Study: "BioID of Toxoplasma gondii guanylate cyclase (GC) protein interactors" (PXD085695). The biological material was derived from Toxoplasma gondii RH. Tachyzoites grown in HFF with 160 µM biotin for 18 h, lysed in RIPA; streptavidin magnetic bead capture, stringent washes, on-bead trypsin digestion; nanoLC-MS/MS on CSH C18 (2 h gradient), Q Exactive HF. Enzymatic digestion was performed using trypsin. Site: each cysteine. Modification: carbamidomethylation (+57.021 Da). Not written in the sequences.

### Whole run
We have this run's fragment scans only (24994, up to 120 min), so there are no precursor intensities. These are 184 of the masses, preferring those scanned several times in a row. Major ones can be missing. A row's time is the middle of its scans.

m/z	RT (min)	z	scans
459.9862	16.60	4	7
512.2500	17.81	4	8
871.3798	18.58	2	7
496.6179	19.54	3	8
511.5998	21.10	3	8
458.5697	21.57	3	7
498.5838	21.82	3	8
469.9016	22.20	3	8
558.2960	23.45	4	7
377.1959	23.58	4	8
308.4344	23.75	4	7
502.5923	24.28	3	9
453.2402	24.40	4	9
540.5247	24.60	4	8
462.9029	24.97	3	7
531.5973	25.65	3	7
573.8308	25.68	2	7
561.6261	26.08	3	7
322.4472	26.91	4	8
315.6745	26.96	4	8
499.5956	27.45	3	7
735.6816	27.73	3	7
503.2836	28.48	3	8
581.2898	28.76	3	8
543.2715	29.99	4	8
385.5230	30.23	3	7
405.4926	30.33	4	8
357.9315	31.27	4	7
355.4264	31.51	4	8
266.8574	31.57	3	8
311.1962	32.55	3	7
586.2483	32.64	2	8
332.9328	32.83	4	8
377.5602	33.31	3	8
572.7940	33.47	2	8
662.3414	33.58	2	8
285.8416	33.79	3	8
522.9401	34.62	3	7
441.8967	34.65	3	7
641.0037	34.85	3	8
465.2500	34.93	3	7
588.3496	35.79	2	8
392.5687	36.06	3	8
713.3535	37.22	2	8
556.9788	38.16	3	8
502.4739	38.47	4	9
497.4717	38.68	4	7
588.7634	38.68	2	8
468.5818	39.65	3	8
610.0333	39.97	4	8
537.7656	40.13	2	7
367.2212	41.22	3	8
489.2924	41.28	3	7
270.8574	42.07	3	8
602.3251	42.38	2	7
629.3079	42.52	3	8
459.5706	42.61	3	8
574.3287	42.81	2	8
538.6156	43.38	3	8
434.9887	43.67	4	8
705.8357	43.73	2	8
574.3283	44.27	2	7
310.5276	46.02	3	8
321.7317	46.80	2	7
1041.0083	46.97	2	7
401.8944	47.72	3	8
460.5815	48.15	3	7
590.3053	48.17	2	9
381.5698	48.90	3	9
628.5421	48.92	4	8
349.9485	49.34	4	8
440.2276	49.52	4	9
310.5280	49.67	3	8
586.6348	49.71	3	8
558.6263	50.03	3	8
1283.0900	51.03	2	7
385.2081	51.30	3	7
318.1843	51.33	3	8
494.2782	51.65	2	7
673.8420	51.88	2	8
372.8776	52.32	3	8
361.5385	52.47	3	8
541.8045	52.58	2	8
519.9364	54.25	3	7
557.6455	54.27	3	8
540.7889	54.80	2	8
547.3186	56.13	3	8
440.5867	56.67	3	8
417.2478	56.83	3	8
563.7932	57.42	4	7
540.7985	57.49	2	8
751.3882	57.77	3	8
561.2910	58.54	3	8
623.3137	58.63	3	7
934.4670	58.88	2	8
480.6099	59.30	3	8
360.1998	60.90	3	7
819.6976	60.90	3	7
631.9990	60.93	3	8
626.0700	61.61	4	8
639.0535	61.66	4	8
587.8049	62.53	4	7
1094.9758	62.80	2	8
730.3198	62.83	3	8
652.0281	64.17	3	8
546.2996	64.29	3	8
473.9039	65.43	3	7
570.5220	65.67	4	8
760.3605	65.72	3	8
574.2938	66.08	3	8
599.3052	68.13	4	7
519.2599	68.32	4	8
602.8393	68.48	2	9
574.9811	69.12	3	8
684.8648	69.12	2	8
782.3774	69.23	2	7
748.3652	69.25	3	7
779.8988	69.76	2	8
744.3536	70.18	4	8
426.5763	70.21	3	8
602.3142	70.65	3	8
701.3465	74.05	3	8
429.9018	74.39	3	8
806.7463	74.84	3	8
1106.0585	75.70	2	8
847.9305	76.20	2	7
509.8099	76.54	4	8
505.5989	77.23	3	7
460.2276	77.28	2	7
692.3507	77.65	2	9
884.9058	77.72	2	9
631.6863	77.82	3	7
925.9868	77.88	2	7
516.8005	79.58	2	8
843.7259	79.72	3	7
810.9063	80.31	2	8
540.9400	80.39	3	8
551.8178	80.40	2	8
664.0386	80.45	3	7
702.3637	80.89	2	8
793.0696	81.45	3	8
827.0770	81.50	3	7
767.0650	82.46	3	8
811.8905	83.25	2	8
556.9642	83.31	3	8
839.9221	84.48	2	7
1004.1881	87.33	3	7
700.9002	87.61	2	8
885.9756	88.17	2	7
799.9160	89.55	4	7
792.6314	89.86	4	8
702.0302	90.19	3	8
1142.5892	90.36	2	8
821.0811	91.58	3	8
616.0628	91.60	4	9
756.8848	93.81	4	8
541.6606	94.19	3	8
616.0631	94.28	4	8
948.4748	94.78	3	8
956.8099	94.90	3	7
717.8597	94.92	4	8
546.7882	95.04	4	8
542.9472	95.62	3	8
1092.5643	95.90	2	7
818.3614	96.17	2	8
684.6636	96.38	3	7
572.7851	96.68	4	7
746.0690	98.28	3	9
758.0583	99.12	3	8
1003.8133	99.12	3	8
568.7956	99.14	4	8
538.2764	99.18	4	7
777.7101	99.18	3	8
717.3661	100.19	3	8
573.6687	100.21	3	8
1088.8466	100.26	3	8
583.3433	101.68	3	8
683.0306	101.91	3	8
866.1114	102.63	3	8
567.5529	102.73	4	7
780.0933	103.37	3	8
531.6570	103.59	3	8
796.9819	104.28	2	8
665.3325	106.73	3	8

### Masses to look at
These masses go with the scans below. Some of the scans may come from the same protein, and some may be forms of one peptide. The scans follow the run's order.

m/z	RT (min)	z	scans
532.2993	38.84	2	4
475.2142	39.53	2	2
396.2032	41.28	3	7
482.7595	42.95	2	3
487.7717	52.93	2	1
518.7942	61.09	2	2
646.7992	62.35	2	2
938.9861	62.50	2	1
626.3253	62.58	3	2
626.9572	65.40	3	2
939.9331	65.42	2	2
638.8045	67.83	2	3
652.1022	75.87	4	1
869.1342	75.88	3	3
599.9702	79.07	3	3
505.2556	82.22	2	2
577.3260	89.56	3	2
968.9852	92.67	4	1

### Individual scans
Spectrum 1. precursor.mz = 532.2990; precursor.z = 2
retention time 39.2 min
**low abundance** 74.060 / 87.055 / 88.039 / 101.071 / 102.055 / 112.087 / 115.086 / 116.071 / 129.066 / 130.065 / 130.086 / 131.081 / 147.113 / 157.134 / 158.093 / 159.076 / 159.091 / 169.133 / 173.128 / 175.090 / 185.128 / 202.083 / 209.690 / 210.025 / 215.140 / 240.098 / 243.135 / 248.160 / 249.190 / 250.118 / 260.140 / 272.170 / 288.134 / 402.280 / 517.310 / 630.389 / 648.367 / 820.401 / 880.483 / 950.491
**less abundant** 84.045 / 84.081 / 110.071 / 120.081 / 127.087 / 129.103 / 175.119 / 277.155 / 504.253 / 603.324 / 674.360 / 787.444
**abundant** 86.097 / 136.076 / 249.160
Likeliest peptide: IYIAVNSGAR
Estimated confidence: 0.99
Competing matches: none
Explained peaks: 86.097 = immonium L/I, 87.055 = immonium N, 101.071 = int GA-CO, 112.087 = immonium R-NH3, 129.066 = int GA, 136.076 = immonium Y, 157.134 = int IA-CO, 158.093 = y1-NH3, 175.119 = y1, 185.128 = int IA, 202.083 = int NS, 249.160 = a2, 277.155 = b2, 504.253 = y5, 603.324 = y6, 674.360 = y7, 787.444 = y8

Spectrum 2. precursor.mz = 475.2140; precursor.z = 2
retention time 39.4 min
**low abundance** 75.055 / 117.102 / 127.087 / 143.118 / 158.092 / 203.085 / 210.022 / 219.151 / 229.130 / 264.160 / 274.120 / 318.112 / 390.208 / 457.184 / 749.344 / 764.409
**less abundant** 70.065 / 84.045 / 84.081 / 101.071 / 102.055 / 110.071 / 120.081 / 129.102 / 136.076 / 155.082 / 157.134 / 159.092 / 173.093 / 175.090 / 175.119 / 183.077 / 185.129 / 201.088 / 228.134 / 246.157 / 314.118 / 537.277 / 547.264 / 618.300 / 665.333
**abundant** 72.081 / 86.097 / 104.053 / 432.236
Likeliest peptide: EAMADWAR
Estimated confidence: 0.99
Competing matches: none
Explained peaks: 84.045 = immonium E-H2O, 102.055 = a1, 104.053 = immonium M, 158.092 = y1-NH3, 159.092 = immonium W, 173.093 = a2, 175.090 = int AM-CO, 175.119 = y1, 183.077 = b2-H2O, 201.088 = b2, 203.085 = int AM, 229.130 = y2-NH3, 246.157 = y2, 314.118 = b3-H2O, 318.112 = int MAD, 432.236 = y3, 547.264 = y4, 618.300 = y5, 749.344 = y6

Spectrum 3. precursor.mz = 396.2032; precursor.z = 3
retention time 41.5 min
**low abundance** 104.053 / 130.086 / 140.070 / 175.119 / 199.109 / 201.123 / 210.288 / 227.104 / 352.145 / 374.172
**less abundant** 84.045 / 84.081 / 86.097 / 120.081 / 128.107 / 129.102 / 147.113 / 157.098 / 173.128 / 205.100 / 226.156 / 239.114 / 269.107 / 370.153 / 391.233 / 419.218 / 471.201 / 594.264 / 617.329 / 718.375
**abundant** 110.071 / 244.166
Likeliest peptide: VTMHTPEFPK
Estimated confidence: 0.99
Competing matches: none
Explained peaks: 84.045 = immonium E-H2O, 84.081 = immonium K-NH3, 104.053 = immonium M, 110.071 = immonium H, 120.081 = immonium F, 129.102 = y1-H2O, 130.086 = y1-NH3, 147.113 = y1, 173.128 = a2, 199.109 = int TP, 201.123 = b2, 226.156 = y2-H2O, 227.104 = int PE, 239.114 = int HT, 244.166 = y2, 269.107 = int MH, 352.145 = int TMH-H2O, 370.153 = int TMH, 374.172 = int PEF, 391.233 = y3, 419.218 = y7-H2O(2+), 471.201 = int TMHT, 617.329 = y5, 718.375 = y6

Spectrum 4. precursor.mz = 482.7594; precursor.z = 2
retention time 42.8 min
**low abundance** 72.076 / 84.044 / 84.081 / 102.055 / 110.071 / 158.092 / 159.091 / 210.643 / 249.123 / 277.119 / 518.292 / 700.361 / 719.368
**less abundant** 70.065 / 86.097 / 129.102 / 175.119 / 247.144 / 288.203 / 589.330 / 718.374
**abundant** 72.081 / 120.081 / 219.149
Likeliest peptide: VFEATELR
Estimated confidence: 0.99
Competing matches: none
Explained peaks: 72.081 = immonium V, 84.044 = immonium E-H2O, 86.097 = immonium L/I, 102.055 = immonium E, 120.081 = immonium F, 158.092 = y1-NH3, 175.119 = y1, 219.149 = a2, 247.144 = b2, 249.123 = int FE-CO, 277.119 = int FE, 288.203 = y2, 518.292 = y4, 589.330 = y5, 700.361 = y6-H2O, 718.374 = y6

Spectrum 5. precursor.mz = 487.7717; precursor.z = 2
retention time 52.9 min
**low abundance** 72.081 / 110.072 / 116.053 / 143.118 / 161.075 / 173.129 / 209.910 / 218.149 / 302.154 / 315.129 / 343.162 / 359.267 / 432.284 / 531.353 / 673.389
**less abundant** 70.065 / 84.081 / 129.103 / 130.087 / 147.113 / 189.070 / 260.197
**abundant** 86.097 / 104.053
Likeliest peptide: MGLANEVLK
Estimated confidence: 0.99
Competing matches: none
Explained peaks: 72.081 = immonium V, 84.081 = immonium K-NH3, 86.097 = immonium L/I, 104.053 = immonium M, 129.103 = y1-H2O, 130.087 = y1-NH3, 147.113 = y1, 161.075 = a2, 189.070 = b2, 260.197 = y2, 302.154 = b3, 315.129 = int ANE, 343.162 = int NEV, 359.267 = y3, 673.389 = y6

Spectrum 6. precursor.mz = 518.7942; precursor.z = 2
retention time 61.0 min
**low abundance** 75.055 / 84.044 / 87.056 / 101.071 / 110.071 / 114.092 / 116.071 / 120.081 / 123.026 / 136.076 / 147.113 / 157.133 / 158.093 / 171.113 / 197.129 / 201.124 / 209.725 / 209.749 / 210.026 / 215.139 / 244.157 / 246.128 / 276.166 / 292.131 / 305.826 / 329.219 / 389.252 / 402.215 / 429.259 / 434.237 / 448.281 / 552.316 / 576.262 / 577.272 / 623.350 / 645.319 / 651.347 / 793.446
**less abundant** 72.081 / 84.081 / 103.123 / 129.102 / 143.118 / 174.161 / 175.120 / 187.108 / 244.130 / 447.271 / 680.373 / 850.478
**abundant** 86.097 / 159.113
Likeliest peptide: SVGIGAYLTR
Estimated confidence: 0.99
Competing matches: none
Explained peaks: 72.081 = immonium V, 86.097 = immonium L/I, 136.076 = immonium Y, 143.118 = int GI-CO, 158.093 = y1-NH3, 159.113 = a2, 171.113 = int GI, 175.120 = y1, 187.108 = b2, 197.129 = int LT-H2O, 215.139 = int LT, 244.130 = b3, 276.166 = y2, 292.131 = int GAY, 389.252 = y3, 552.316 = y4, 623.350 = y5, 680.373 = y6, 850.478 = y8

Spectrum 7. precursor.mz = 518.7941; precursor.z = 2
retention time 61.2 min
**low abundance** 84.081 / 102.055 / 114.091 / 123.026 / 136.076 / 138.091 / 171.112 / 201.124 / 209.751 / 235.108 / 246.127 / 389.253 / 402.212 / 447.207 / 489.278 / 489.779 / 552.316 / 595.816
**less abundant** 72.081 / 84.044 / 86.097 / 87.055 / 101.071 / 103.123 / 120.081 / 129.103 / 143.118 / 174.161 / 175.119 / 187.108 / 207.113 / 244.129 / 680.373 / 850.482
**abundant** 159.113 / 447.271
The same precursor as scan 6 and at about the same time. The peaks in common include that scan's b2, b3, y1, y3, y4, y6 and y8.
Likeliest peptide: SVGIGAYLTR
Estimated confidence: 0.99
Competing matches: none
Explained peaks: 72.081 = immonium V, 86.097 = immonium L/I, 136.076 = immonium Y, 143.118 = int GI-CO, 159.113 = a2, 171.112 = int GI, 175.119 = y1, 187.108 = b2, 207.113 = int AY-CO, 235.108 = int AY, 244.129 = b3, 389.253 = y3, 552.316 = y4, 680.373 = y6, 850.482 = y8

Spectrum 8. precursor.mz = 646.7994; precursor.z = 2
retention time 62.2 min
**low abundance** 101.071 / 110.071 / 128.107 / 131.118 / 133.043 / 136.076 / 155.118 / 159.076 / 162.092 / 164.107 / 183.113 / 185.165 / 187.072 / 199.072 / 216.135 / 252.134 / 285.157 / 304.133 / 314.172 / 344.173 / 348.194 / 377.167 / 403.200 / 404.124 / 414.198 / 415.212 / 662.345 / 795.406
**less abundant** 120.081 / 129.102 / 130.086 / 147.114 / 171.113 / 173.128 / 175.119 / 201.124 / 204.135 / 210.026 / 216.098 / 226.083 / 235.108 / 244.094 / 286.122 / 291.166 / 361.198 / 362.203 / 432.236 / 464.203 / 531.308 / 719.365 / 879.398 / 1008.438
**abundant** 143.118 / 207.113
Likeliest peptide: GLNECGMVAWR
Estimated confidence: 0.99
Competing matches: none
Explained peaks: 133.043 = immonium C(cam), 143.118 = a2, 171.113 = b2, 175.119 = y1, 285.157 = b3, 344.173 = y2-NH3, 361.198 = y2, 404.124 = int NEC, 414.198 = b4, 415.212 = y3-NH3, 432.236 = y3, 531.308 = y4, 662.345 = y5, 719.365 = y6, 879.398 = y7, 1008.438 = y8

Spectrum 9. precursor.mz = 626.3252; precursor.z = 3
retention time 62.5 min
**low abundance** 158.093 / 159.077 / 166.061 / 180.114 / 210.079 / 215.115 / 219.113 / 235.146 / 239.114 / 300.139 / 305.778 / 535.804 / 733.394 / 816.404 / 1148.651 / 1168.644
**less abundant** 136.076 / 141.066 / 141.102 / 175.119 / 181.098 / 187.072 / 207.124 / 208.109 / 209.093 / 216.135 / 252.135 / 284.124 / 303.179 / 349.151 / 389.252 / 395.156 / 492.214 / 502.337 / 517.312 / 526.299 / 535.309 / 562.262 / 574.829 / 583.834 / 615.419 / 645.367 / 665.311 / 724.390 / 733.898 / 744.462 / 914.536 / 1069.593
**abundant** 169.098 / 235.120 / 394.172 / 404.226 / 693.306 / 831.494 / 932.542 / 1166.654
Likeliest peptide: QPADPAMPHTSEILLTR
Estimated confidence: 0.99
Competing matches: none
Explained peaks: 141.102 = int PA-CO, 158.093 = y1-NH3, 159.077 = int AD-CO, 169.098 = int PA, 175.119 = y1, 187.072 = int AD, 207.124 = int PH-CO, 208.109 = b2-H2O, 209.093 = b2-NH3, 235.120 = int PH, 239.114 = int HT, 284.124 = int PAD, 300.139 = int PAM, 389.252 = y3, 394.172 = b4-H2O, 395.156 = b4-NH3, 492.214 = b5-NH3, 502.337 = y4, 526.299 = y9-H2O(2+), 535.309 = y9(2+), 562.262 = b6-H2O, 574.829 = y10-H2O(2+), 583.834 = y10(2+), 615.419 = y5, 693.306 = b7-H2O, 724.390 = y13-H2O(2+), 733.394 = y13(2+), 744.462 = y6, 831.494 = y7, 914.536 = y8-H2O, 932.542 = y8, 1069.593 = y9, 1148.651 = y10-H2O, 1166.654 = y10
Probable second peptide in the scan: SKAEAESLYQSKYEELQITAGR (4+), giving 216.135 = b2, 303.179 = y3, 404.226 = y4, 517.312 = y5, 645.367 = y6

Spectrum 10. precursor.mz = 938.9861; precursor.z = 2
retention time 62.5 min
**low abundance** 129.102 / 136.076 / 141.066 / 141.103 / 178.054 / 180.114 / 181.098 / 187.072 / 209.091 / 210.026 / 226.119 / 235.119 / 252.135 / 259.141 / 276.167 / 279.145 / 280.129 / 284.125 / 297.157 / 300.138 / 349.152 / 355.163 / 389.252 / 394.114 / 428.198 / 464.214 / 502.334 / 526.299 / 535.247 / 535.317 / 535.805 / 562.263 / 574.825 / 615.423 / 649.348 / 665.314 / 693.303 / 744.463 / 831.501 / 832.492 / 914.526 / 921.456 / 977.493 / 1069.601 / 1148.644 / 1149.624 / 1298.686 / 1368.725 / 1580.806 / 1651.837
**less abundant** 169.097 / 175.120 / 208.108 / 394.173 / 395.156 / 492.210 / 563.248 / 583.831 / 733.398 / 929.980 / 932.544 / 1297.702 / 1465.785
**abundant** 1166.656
The same neutral mass as scan 9, in a different charge state and at about the same time. Shared peaks include that scan's y5, y6, y7, y8, y9, y10, y10(2+) and y13(2+).
Likeliest peptide: QPADPAMPHTSEILLTR
Estimated confidence: 0.99
Competing matches: none
Explained peaks: 141.103 = int PA-CO, 169.097 = int PA, 175.120 = y1, 187.072 = int AD, 208.108 = b2-H2O, 209.091 = b2-NH3, 226.119 = b2, 235.119 = int PH, 259.141 = y2-NH3, 276.167 = y2, 279.145 = b3-H2O, 280.129 = b3-NH3, 284.125 = int PAD, 297.157 = b3, 300.138 = int PAM, 355.163 = int ADPA, 389.252 = y3, 394.173 = b4-H2O, 395.156 = b4-NH3, 464.214 = b9-H2O(2+), 492.210 = b5-NH3, 502.334 = y4, 526.299 = y9-H2O(2+), 562.263 = b6-H2O, 563.248 = b6-NH3, 574.825 = y10-H2O(2+), 583.831 = y10(2+), 615.423 = y5, 649.348 = y11(2+), 693.303 = b7-H2O, 733.398 = y13(2+), 744.463 = y6, 831.501 = y7, 914.526 = y8-H2O, 929.980 = p-H2O(2+), 932.544 = y8, 1069.601 = y9, 1148.644 = y10-H2O, 1149.624 = y10-NH3, 1166.656 = y10, 1297.702 = y11, 1368.725 = y12, 1465.785 = y13, 1580.806 = y14, 1651.837 = y15

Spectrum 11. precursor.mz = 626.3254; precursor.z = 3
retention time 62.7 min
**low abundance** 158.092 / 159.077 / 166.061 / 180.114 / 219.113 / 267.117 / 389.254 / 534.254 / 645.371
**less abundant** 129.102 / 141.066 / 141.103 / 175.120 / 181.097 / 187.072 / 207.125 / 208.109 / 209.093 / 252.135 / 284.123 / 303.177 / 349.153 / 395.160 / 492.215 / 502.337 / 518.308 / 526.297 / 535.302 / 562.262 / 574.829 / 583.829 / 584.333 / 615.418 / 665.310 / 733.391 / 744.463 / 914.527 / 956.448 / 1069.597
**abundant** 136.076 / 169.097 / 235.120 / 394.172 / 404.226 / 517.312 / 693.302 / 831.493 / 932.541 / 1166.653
Same precursor as scan 9 and at about the same time. Shared peaks include scan 9's y6, y7, y8, y9, y9(2+), y10, y10(2+) and y13(2+).
Likeliest peptide: QPADPAMPHTSEILLTR
Estimated confidence: 0.99
Competing matches: none
Explained peaks: 141.103 = int PA-CO, 158.092 = y1-NH3, 159.077 = int AD-CO, 169.097 = int PA, 175.120 = y1, 187.072 = int AD, 207.125 = int PH-CO, 208.109 = b2-H2O, 209.093 = b2-NH3, 235.120 = int PH, 284.123 = int PAD, 389.254 = y3, 394.172 = b4-H2O, 395.160 = b4-NH3, 492.215 = b5-NH3, 502.337 = y4, 526.297 = y9-H2O(2+), 535.302 = y9(2+), 562.262 = b6-H2O, 574.829 = y10-H2O(2+), 583.829 = y10(2+), 584.333 = y10(2+) isotope, 615.418 = y5, 693.302 = b7-H2O, 733.391 = y13(2+), 744.463 = y6, 831.493 = y7, 914.527 = y8-H2O, 932.541 = y8, 1069.597 = y9, 1166.653 = y10
Probable second peptide in the scan: SKAEAESLYQSKYEELQITAGR (4+), giving 303.177 = y3, 404.226 = y4, 517.312 = y5, 645.371 = y6

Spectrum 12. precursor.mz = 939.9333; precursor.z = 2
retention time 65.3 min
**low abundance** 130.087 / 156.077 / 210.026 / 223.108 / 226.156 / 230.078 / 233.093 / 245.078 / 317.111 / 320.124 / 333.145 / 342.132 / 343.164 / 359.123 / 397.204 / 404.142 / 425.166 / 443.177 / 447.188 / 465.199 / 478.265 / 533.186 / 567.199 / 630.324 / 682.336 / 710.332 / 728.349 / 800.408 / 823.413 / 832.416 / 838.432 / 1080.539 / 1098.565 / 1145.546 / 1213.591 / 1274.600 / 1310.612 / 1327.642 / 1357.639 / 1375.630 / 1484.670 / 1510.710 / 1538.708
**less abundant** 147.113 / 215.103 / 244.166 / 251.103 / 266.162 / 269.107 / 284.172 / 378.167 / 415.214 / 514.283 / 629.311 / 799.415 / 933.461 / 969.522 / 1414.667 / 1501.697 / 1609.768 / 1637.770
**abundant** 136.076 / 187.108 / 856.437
Likeliest peptide: DVYSSNDEIGGIDVMHK
Estimated confidence: 0.99
Competing matches: none
Explained peaks: 130.087 = y1-NH3, 136.076 = immonium Y, 147.113 = y1, 187.108 = a2, 215.103 = b2, 223.108 = int YS-CO, 230.078 = int ND, 233.093 = int YS-H2O, 245.078 = int DE, 251.103 = int YS, 266.162 = y2-H2O, 269.107 = int MH, 284.172 = y2, 317.111 = int SND, 343.164 = int GGID, 359.123 = int NDE, 378.167 = b3, 397.204 = y3-H2O, 404.142 = int SSND, 415.214 = y3, 447.188 = b4-H2O, 465.199 = b4, 514.283 = y4, 629.311 = y5, 799.415 = y7, 838.432 = y8-H2O, 856.437 = y8, 969.522 = y9, 1098.565 = y10, 1213.591 = y11, 1310.612 = y12-NH3, 1327.642 = y12, 1414.667 = y13, 1484.670 = y14-NH3, 1501.697 = y14

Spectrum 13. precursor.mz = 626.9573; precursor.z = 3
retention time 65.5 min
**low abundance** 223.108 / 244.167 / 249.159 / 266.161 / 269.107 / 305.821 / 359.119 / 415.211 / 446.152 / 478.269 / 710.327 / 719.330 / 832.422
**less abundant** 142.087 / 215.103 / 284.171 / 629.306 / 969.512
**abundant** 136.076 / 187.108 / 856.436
The same neutral mass as scan 12, in a different charge state and at about the same time. The peaks in common include that scan's b2, y2, y3, y5, y8 and y9.
Likeliest peptide: DVYSSNDEIGGIDVMHK
Estimated confidence: 0.90
Competing matches: none
Explained peaks: 136.076 = immonium Y, 187.108 = a2, 215.103 = b2, 266.161 = y2-H2O, 269.107 = int MH, 284.171 = y2, 359.119 = int NDE, 415.211 = y3, 446.152 = int SNDE, 629.306 = y5, 856.436 = y8, 969.512 = y9

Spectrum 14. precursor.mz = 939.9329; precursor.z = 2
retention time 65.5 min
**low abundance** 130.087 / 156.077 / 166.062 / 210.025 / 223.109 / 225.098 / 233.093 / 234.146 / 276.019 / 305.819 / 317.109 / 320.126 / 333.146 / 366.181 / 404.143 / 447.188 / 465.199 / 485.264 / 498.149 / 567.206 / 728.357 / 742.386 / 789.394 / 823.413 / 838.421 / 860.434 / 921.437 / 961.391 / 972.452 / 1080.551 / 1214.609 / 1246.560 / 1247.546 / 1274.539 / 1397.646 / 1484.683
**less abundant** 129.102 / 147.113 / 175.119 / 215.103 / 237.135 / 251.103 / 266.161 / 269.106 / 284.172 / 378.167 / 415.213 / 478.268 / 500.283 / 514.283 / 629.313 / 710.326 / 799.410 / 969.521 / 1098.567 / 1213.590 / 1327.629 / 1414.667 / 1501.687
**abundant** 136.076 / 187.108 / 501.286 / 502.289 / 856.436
Same precursor as scan 12 and at about the same time. The peaks in common include scan 12's y7, y8, y9, y10, y11, y12, y13 and y14.
Likeliest peptide: DVYSSNDEIGGIDVMHK
Estimated confidence: 0.99
Competing matches: none
Explained peaks: 129.102 = y1-H2O, 130.087 = y1-NH3, 136.076 = immonium Y, 147.113 = y1, 187.108 = a2, 215.103 = b2, 223.109 = int YS-CO, 233.093 = int YS-H2O, 251.103 = int YS, 266.161 = y2-H2O, 269.106 = int MH, 284.172 = y2, 317.109 = int SND, 378.167 = b3, 404.143 = int SSND, 415.213 = y3, 447.188 = b4-H2O, 465.199 = b4, 485.264 = y9(2+), 514.283 = y4, 629.313 = y5, 742.386 = y6, 799.410 = y7, 838.421 = y8-H2O, 856.436 = y8, 969.521 = y9, 1080.551 = y10-H2O, 1098.567 = y10, 1213.590 = y11, 1327.629 = y12, 1397.646 = y13-NH3, 1414.667 = y13, 1484.683 = y14-NH3, 1501.687 = y14

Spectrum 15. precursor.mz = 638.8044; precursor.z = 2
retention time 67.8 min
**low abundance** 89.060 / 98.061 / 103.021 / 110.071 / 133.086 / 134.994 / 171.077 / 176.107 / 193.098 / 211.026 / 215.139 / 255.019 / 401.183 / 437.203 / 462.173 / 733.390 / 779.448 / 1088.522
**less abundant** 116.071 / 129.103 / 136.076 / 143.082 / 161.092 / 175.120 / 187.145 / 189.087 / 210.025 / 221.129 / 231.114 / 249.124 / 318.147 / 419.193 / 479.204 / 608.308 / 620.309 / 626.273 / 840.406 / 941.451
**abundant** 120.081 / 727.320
Likeliest peptide: STFTITFCSGR
Estimated confidence: 0.99
Competing matches: none
Explained peaks: 120.081 = immonium F, 161.092 = a2, 171.077 = b2-H2O, 175.120 = y1, 187.145 = int TI-CO, 189.087 = b2, 215.139 = int TI, 221.129 = int TF-CO, 231.114 = int TF-H2O, 249.124 = int TF, 318.147 = b3-H2O, 419.193 = b4-H2O, 437.203 = b4, 462.173 = y4-NH3, 479.204 = y4, 626.273 = y5, 727.320 = y6, 840.406 = y7, 941.451 = y8, 1088.522 = y9

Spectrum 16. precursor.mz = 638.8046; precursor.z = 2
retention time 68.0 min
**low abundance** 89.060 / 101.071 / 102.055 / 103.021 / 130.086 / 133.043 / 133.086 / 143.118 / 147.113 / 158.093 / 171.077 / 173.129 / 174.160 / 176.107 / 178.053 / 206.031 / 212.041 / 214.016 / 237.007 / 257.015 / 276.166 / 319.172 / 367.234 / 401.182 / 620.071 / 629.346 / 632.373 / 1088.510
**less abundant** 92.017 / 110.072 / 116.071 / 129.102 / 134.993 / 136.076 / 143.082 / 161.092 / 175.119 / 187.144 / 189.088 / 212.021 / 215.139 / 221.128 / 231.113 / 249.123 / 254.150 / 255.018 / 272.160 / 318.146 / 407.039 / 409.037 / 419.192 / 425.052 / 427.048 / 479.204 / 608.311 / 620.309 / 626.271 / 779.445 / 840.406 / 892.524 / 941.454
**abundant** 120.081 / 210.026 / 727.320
Same precursor as scan 15 and at about the same time. Shared peaks include that scan's b2, y1, y4, y5, y6, y7 and y8.
Likeliest peptide: STFTITFCSGR
Estimated confidence: 0.99
Competing matches: none
Explained peaks: 120.081 = immonium F, 133.043 = immonium C(cam), 158.093 = y1-NH3, 161.092 = a2, 171.077 = b2-H2O, 175.119 = y1, 187.144 = int TI-CO, 189.088 = b2, 215.139 = int TI, 221.128 = int TF-CO, 231.113 = int TF-H2O, 249.123 = int TF, 318.146 = b3-H2O, 319.172 = y3, 419.192 = b4-H2O, 479.204 = y4, 626.271 = y5, 727.320 = y6, 840.406 = y7, 941.454 = y8

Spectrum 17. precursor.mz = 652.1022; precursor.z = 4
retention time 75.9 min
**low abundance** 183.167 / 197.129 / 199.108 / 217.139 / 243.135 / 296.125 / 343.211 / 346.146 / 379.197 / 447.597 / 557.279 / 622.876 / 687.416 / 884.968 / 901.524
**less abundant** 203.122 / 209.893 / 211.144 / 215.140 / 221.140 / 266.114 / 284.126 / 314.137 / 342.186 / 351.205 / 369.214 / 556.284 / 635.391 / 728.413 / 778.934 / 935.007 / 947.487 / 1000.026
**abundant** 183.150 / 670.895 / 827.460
Likeliest peptide: EGPLPIMVDPTDPVSRPVAYKPAR
Estimated confidence: 0.90
Competing matches: none
Explained peaks: 183.150 = int PL-CO, 197.129 = int PV, 199.108 = int PT, 211.144 = int PL, 266.114 = b3-H2O, 284.126 = b3, 296.125 = int DPT-H2O, 314.137 = int DPT, 342.186 = int PIM, 343.211 = y3, 346.146 = int MVD, 379.197 = b4-H2O, 447.597 = y12(3+), 556.284 = int PIMVD, 670.895 = y12(2+), 728.413 = y13(2+), 778.934 = y14(2+), 827.460 = y15(2+), 884.968 = y16(2+), 901.524 = y8, 1000.026 = y18(2+)

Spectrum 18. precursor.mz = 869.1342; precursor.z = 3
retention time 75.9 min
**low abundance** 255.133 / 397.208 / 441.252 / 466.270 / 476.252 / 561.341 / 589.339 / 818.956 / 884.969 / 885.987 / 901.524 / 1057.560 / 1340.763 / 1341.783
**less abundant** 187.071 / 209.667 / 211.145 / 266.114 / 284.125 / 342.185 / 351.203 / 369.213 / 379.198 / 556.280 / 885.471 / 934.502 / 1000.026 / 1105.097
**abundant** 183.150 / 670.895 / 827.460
Same neutral mass as scan 17, in a different charge state and at about the same time. Recurring here: that scan's b3, y8, y12(2+), y15(2+), y16(2+) and y18(2+).
Likeliest peptide: EGPLPIMVDPTDPVSRPVAYKPAR
Estimated confidence: 0.90
Competing matches: none
Explained peaks: 183.150 = int PL-CO, 187.071 = b2, 211.145 = int PL, 266.114 = b3-H2O, 284.125 = b3, 342.185 = int PIM, 369.213 = a4, 379.198 = b4-H2O, 397.208 = b4, 441.252 = int PIMV, 476.252 = b5-H2O, 556.280 = int PIMVD, 589.339 = b6-H2O, 670.895 = y12(2+), 818.956 = y15-NH3(2+), 827.460 = y15(2+), 884.969 = y16(2+), 885.471 = y16(2+) isotope, 901.524 = y8, 934.502 = y17(2+), 1000.026 = y18(2+), 1105.097 = y20(2+), 1340.763 = y12

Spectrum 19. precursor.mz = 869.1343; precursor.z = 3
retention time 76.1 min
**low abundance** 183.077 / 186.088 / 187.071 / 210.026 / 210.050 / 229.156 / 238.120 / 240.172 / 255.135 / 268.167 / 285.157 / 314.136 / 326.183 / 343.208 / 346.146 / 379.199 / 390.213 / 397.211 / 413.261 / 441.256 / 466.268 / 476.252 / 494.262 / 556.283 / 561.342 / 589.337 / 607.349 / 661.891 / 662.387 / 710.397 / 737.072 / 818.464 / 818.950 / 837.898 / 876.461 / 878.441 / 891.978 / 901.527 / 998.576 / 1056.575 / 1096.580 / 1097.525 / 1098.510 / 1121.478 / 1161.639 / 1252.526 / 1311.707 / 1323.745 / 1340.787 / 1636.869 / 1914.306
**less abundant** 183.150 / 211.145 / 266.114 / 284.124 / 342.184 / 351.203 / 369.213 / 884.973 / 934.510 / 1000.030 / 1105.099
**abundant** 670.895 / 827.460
Same precursor as scan 18 and at about the same time. The peaks in common include scan 18's y8, y12, y12(2+), y15(2+), y16(2+), y17(2+), y18(2+) and y20(2+).
Likeliest peptide: EGPLPIMVDPTDPVSRPVAYKPAR
Estimated confidence: 0.90
Competing matches: none
Explained peaks: 183.150 = int PL-CO, 187.071 = b2, 211.145 = int PL, 266.114 = b3-H2O, 268.167 = int GPL, 284.124 = b3, 314.136 = int DPT, 326.183 = y3-NH3, 342.184 = int PIM, 343.208 = y3, 346.146 = int MVD, 369.213 = a4, 379.199 = b4-H2O, 397.211 = b4, 441.256 = int PIMV, 466.268 = a5, 476.252 = b5-H2O, 494.262 = b5, 556.283 = int PIMVD, 589.337 = b6-H2O, 607.349 = b6, 661.891 = y12-H2O(2+), 662.387 = y12-NH3(2+), 670.895 = y12(2+), 818.464 = y15-H2O(2+), 818.950 = y15-NH3(2+), 827.460 = y15(2+), 876.461 = y16-NH3(2+), 884.973 = y16(2+), 901.527 = y8, 934.510 = y17(2+), 1000.030 = y18(2+), 1056.575 = y19(2+), 1096.580 = y20-NH3(2+), 1105.099 = y20(2+), 1161.639 = y21(2+), 1323.745 = y12-NH3, 1340.787 = y12, 1636.869 = y15-NH3

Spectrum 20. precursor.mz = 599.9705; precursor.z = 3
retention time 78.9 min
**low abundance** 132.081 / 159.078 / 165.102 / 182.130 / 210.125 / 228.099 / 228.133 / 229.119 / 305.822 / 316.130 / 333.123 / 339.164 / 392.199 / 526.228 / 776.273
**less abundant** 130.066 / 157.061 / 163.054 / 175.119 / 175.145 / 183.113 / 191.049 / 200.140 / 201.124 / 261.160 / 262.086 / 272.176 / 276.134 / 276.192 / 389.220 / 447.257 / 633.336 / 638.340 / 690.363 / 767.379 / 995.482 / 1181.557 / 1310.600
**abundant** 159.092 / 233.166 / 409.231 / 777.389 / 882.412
Likeliest peptide: LFQVEWIDETQPHR
Estimated confidence: 0.99
Competing matches: none
Explained peaks: 159.092 = immonium W, 175.119 = y1, 200.140 = int QV-CO, 201.124 = int VE-CO, 228.133 = int QV, 229.119 = int VE, 233.166 = a2, 261.160 = b2, 276.134 = int FQ, 316.130 = int EW, 389.220 = b3, 392.199 = y3-NH3, 409.231 = y3, 638.340 = y5, 767.379 = y6, 882.412 = y7, 995.482 = y8, 1181.557 = y9, 1310.600 = y10

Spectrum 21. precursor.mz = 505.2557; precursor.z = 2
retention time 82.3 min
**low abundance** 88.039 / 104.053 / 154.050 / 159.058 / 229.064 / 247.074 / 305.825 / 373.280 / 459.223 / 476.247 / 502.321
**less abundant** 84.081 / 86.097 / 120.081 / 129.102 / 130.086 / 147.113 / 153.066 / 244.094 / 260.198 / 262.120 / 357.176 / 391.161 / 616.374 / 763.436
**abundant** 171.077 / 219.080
Likeliest peptide: DMFNEILK
Estimated confidence: 0.99
Competing matches: none
Explained peaks: 84.081 = immonium K-NH3, 86.097 = immonium L/I, 88.039 = a1, 104.053 = immonium M, 120.081 = immonium F, 129.102 = y1-H2O, 130.086 = y1-NH3, 147.113 = y1, 219.080 = a2, 229.064 = b2-H2O, 244.094 = int NE, 247.074 = b2, 260.198 = y2, 262.120 = int FN, 357.176 = int NEI, 373.280 = y3, 391.161 = int FNE, 502.321 = y4, 616.374 = y5, 763.436 = y6

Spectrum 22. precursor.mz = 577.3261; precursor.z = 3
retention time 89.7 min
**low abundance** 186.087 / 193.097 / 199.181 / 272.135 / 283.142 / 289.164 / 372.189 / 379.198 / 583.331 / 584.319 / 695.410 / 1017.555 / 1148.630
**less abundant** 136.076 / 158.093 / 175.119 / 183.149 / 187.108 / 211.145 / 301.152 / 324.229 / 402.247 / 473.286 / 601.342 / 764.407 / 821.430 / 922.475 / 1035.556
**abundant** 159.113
Likeliest peptide: SVNAPLLLTGYQALNR
Estimated confidence: 0.99
Competing matches: none
Explained peaks: 136.076 = immonium Y, 158.093 = y1-NH3, 159.113 = a2, 175.119 = y1, 183.149 = int PL-CO, 186.087 = int NA, 187.108 = b2, 211.145 = int PL, 272.135 = y2-NH3, 283.142 = b3-H2O, 289.164 = y2, 301.152 = b3, 324.229 = int PLL, 372.189 = b4, 402.247 = y3, 473.286 = y4, 584.319 = y5-NH3, 601.342 = y5, 695.410 = b7, 764.407 = y6, 821.430 = y7, 922.475 = y8, 1017.555 = y9-H2O, 1035.556 = y9

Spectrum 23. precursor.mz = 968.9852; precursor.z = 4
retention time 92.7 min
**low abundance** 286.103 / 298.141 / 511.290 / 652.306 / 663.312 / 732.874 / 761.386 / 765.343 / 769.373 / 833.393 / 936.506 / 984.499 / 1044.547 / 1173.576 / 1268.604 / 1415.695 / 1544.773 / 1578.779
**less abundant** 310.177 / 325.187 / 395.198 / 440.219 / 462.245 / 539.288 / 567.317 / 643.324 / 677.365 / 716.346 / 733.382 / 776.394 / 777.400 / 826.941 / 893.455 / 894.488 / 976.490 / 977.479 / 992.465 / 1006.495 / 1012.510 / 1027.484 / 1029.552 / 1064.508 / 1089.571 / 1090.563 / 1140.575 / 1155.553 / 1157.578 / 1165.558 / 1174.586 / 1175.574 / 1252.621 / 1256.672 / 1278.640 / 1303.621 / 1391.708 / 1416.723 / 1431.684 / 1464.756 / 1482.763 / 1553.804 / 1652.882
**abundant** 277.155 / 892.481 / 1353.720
Likeliest peptide: YLYVTEKDYQQLMQTDSIVAEPVQHPVEGTVYK as its M+1 isotope
Estimated confidence: 0.98
Competing matches: none
Explained peaks: 277.155 = b2, 298.141 = int AEP, 310.177 = y2, 325.187 = int PVQ, 440.219 = b3, 462.245 = int PVQH, 511.290 = a4, 539.288 = b4, 567.317 = y5, 652.306 = b10(2+), 677.365 = y12(2+), 716.346 = b11(2+), 732.874 = y13-H2O(2+), 733.382 = y13-NH3(2+), 769.373 = b6, 777.400 = y14(2+), 826.941 = y15(2+), 892.481 = y8, 984.499 = y18(2+), 1012.510 = b8, 1029.552 = y9, 1090.563 = y20-NH3(2+), 1140.575 = y10-NH3, 1175.574 = b9, 1256.672 = y11, 1303.621 = b10, 1353.720 = y12, 1431.684 = b11, 1464.756 = y13-H2O, 1482.763 = y13, 1544.773 = b12, 1553.804 = y14, 1652.882 = y15

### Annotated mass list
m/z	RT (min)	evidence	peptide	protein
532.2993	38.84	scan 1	IYIAVNSGAR	Acetyl-coA carboxylase (V4YZX5)
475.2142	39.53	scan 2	EAMADWAR	Acetyl-coA carboxylase (V4YZX5)
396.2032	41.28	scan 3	VTMHTPEFPK	Acetyl-coA carboxylase (V4YZX5)
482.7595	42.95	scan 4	VFEATELR	Acetyl-coA carboxylase (V4YZX5)
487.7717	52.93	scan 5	MGLANEVLK	Acetyl-coA carboxylase (V4YZX5)
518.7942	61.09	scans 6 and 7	SVGIGAYLTR	Acetyl-coA carboxylase (V4YZX5)
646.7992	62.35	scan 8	GLNECGMVAWR	Acetyl-coA carboxylase (V4YZX5)
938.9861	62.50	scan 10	QPADPAMPHTSEILLTR	Acetyl-coA carboxylase (V4YZX5)
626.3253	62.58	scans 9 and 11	QPADPAMPHTSEILLTR	Acetyl-coA carboxylase (V4YZX5)
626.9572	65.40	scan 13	DVYSSNDEIGGIDVMHK	Acetyl-coA carboxylase (V4YZX5)
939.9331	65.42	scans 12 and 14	DVYSSNDEIGGIDVMHK	Acetyl-coA carboxylase (V4YZX5)
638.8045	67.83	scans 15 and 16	STFTITFCSGR	Acetyl-coA carboxylase (V4YZX5)
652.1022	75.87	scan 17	EGPLPIMVDPTDPVSRPVAYKPAR	Acetyl-coA carboxylase (V4YZX5)
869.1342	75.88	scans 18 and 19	EGPLPIMVDPTDPVSRPVAYKPAR	Acetyl-coA carboxylase (V4YZX5)
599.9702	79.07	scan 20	LFQVEWIDETQPHR	Acetyl-coA carboxylase (V4YZX5)
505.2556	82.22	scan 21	DMFNEILK	Acetyl-coA carboxylase (V4YZX5)
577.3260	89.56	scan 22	SVNAPLLLTGYQALNR	Acetyl-coA carboxylase (V4YZX5)
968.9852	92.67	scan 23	YLYVTEKDYQQLMQTDSIVAEPVQHPVEGTVYK as its M+1 isotope	Acetyl-coA carboxylase (V4YZX5)

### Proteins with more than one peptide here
- Scans 1, 2, 3, 4, 5, 6, 7, 8, 9, 10, 11, 12, 13, 14, 15, 16, 17, 18, 19, 20, 21, 22 and 23: 15 peptides of Acetyl-coA carboxylase (BN1205_071180, V4YZX5). These scans cover residues 2658-2665, 2680-2700, 2741-2773, 2777-2809, 2841-2861, 2870-2885, 2890-2906, 2936-2959, 2990-2997, 3025-3041 and 3083-3090 of its 3400 residues.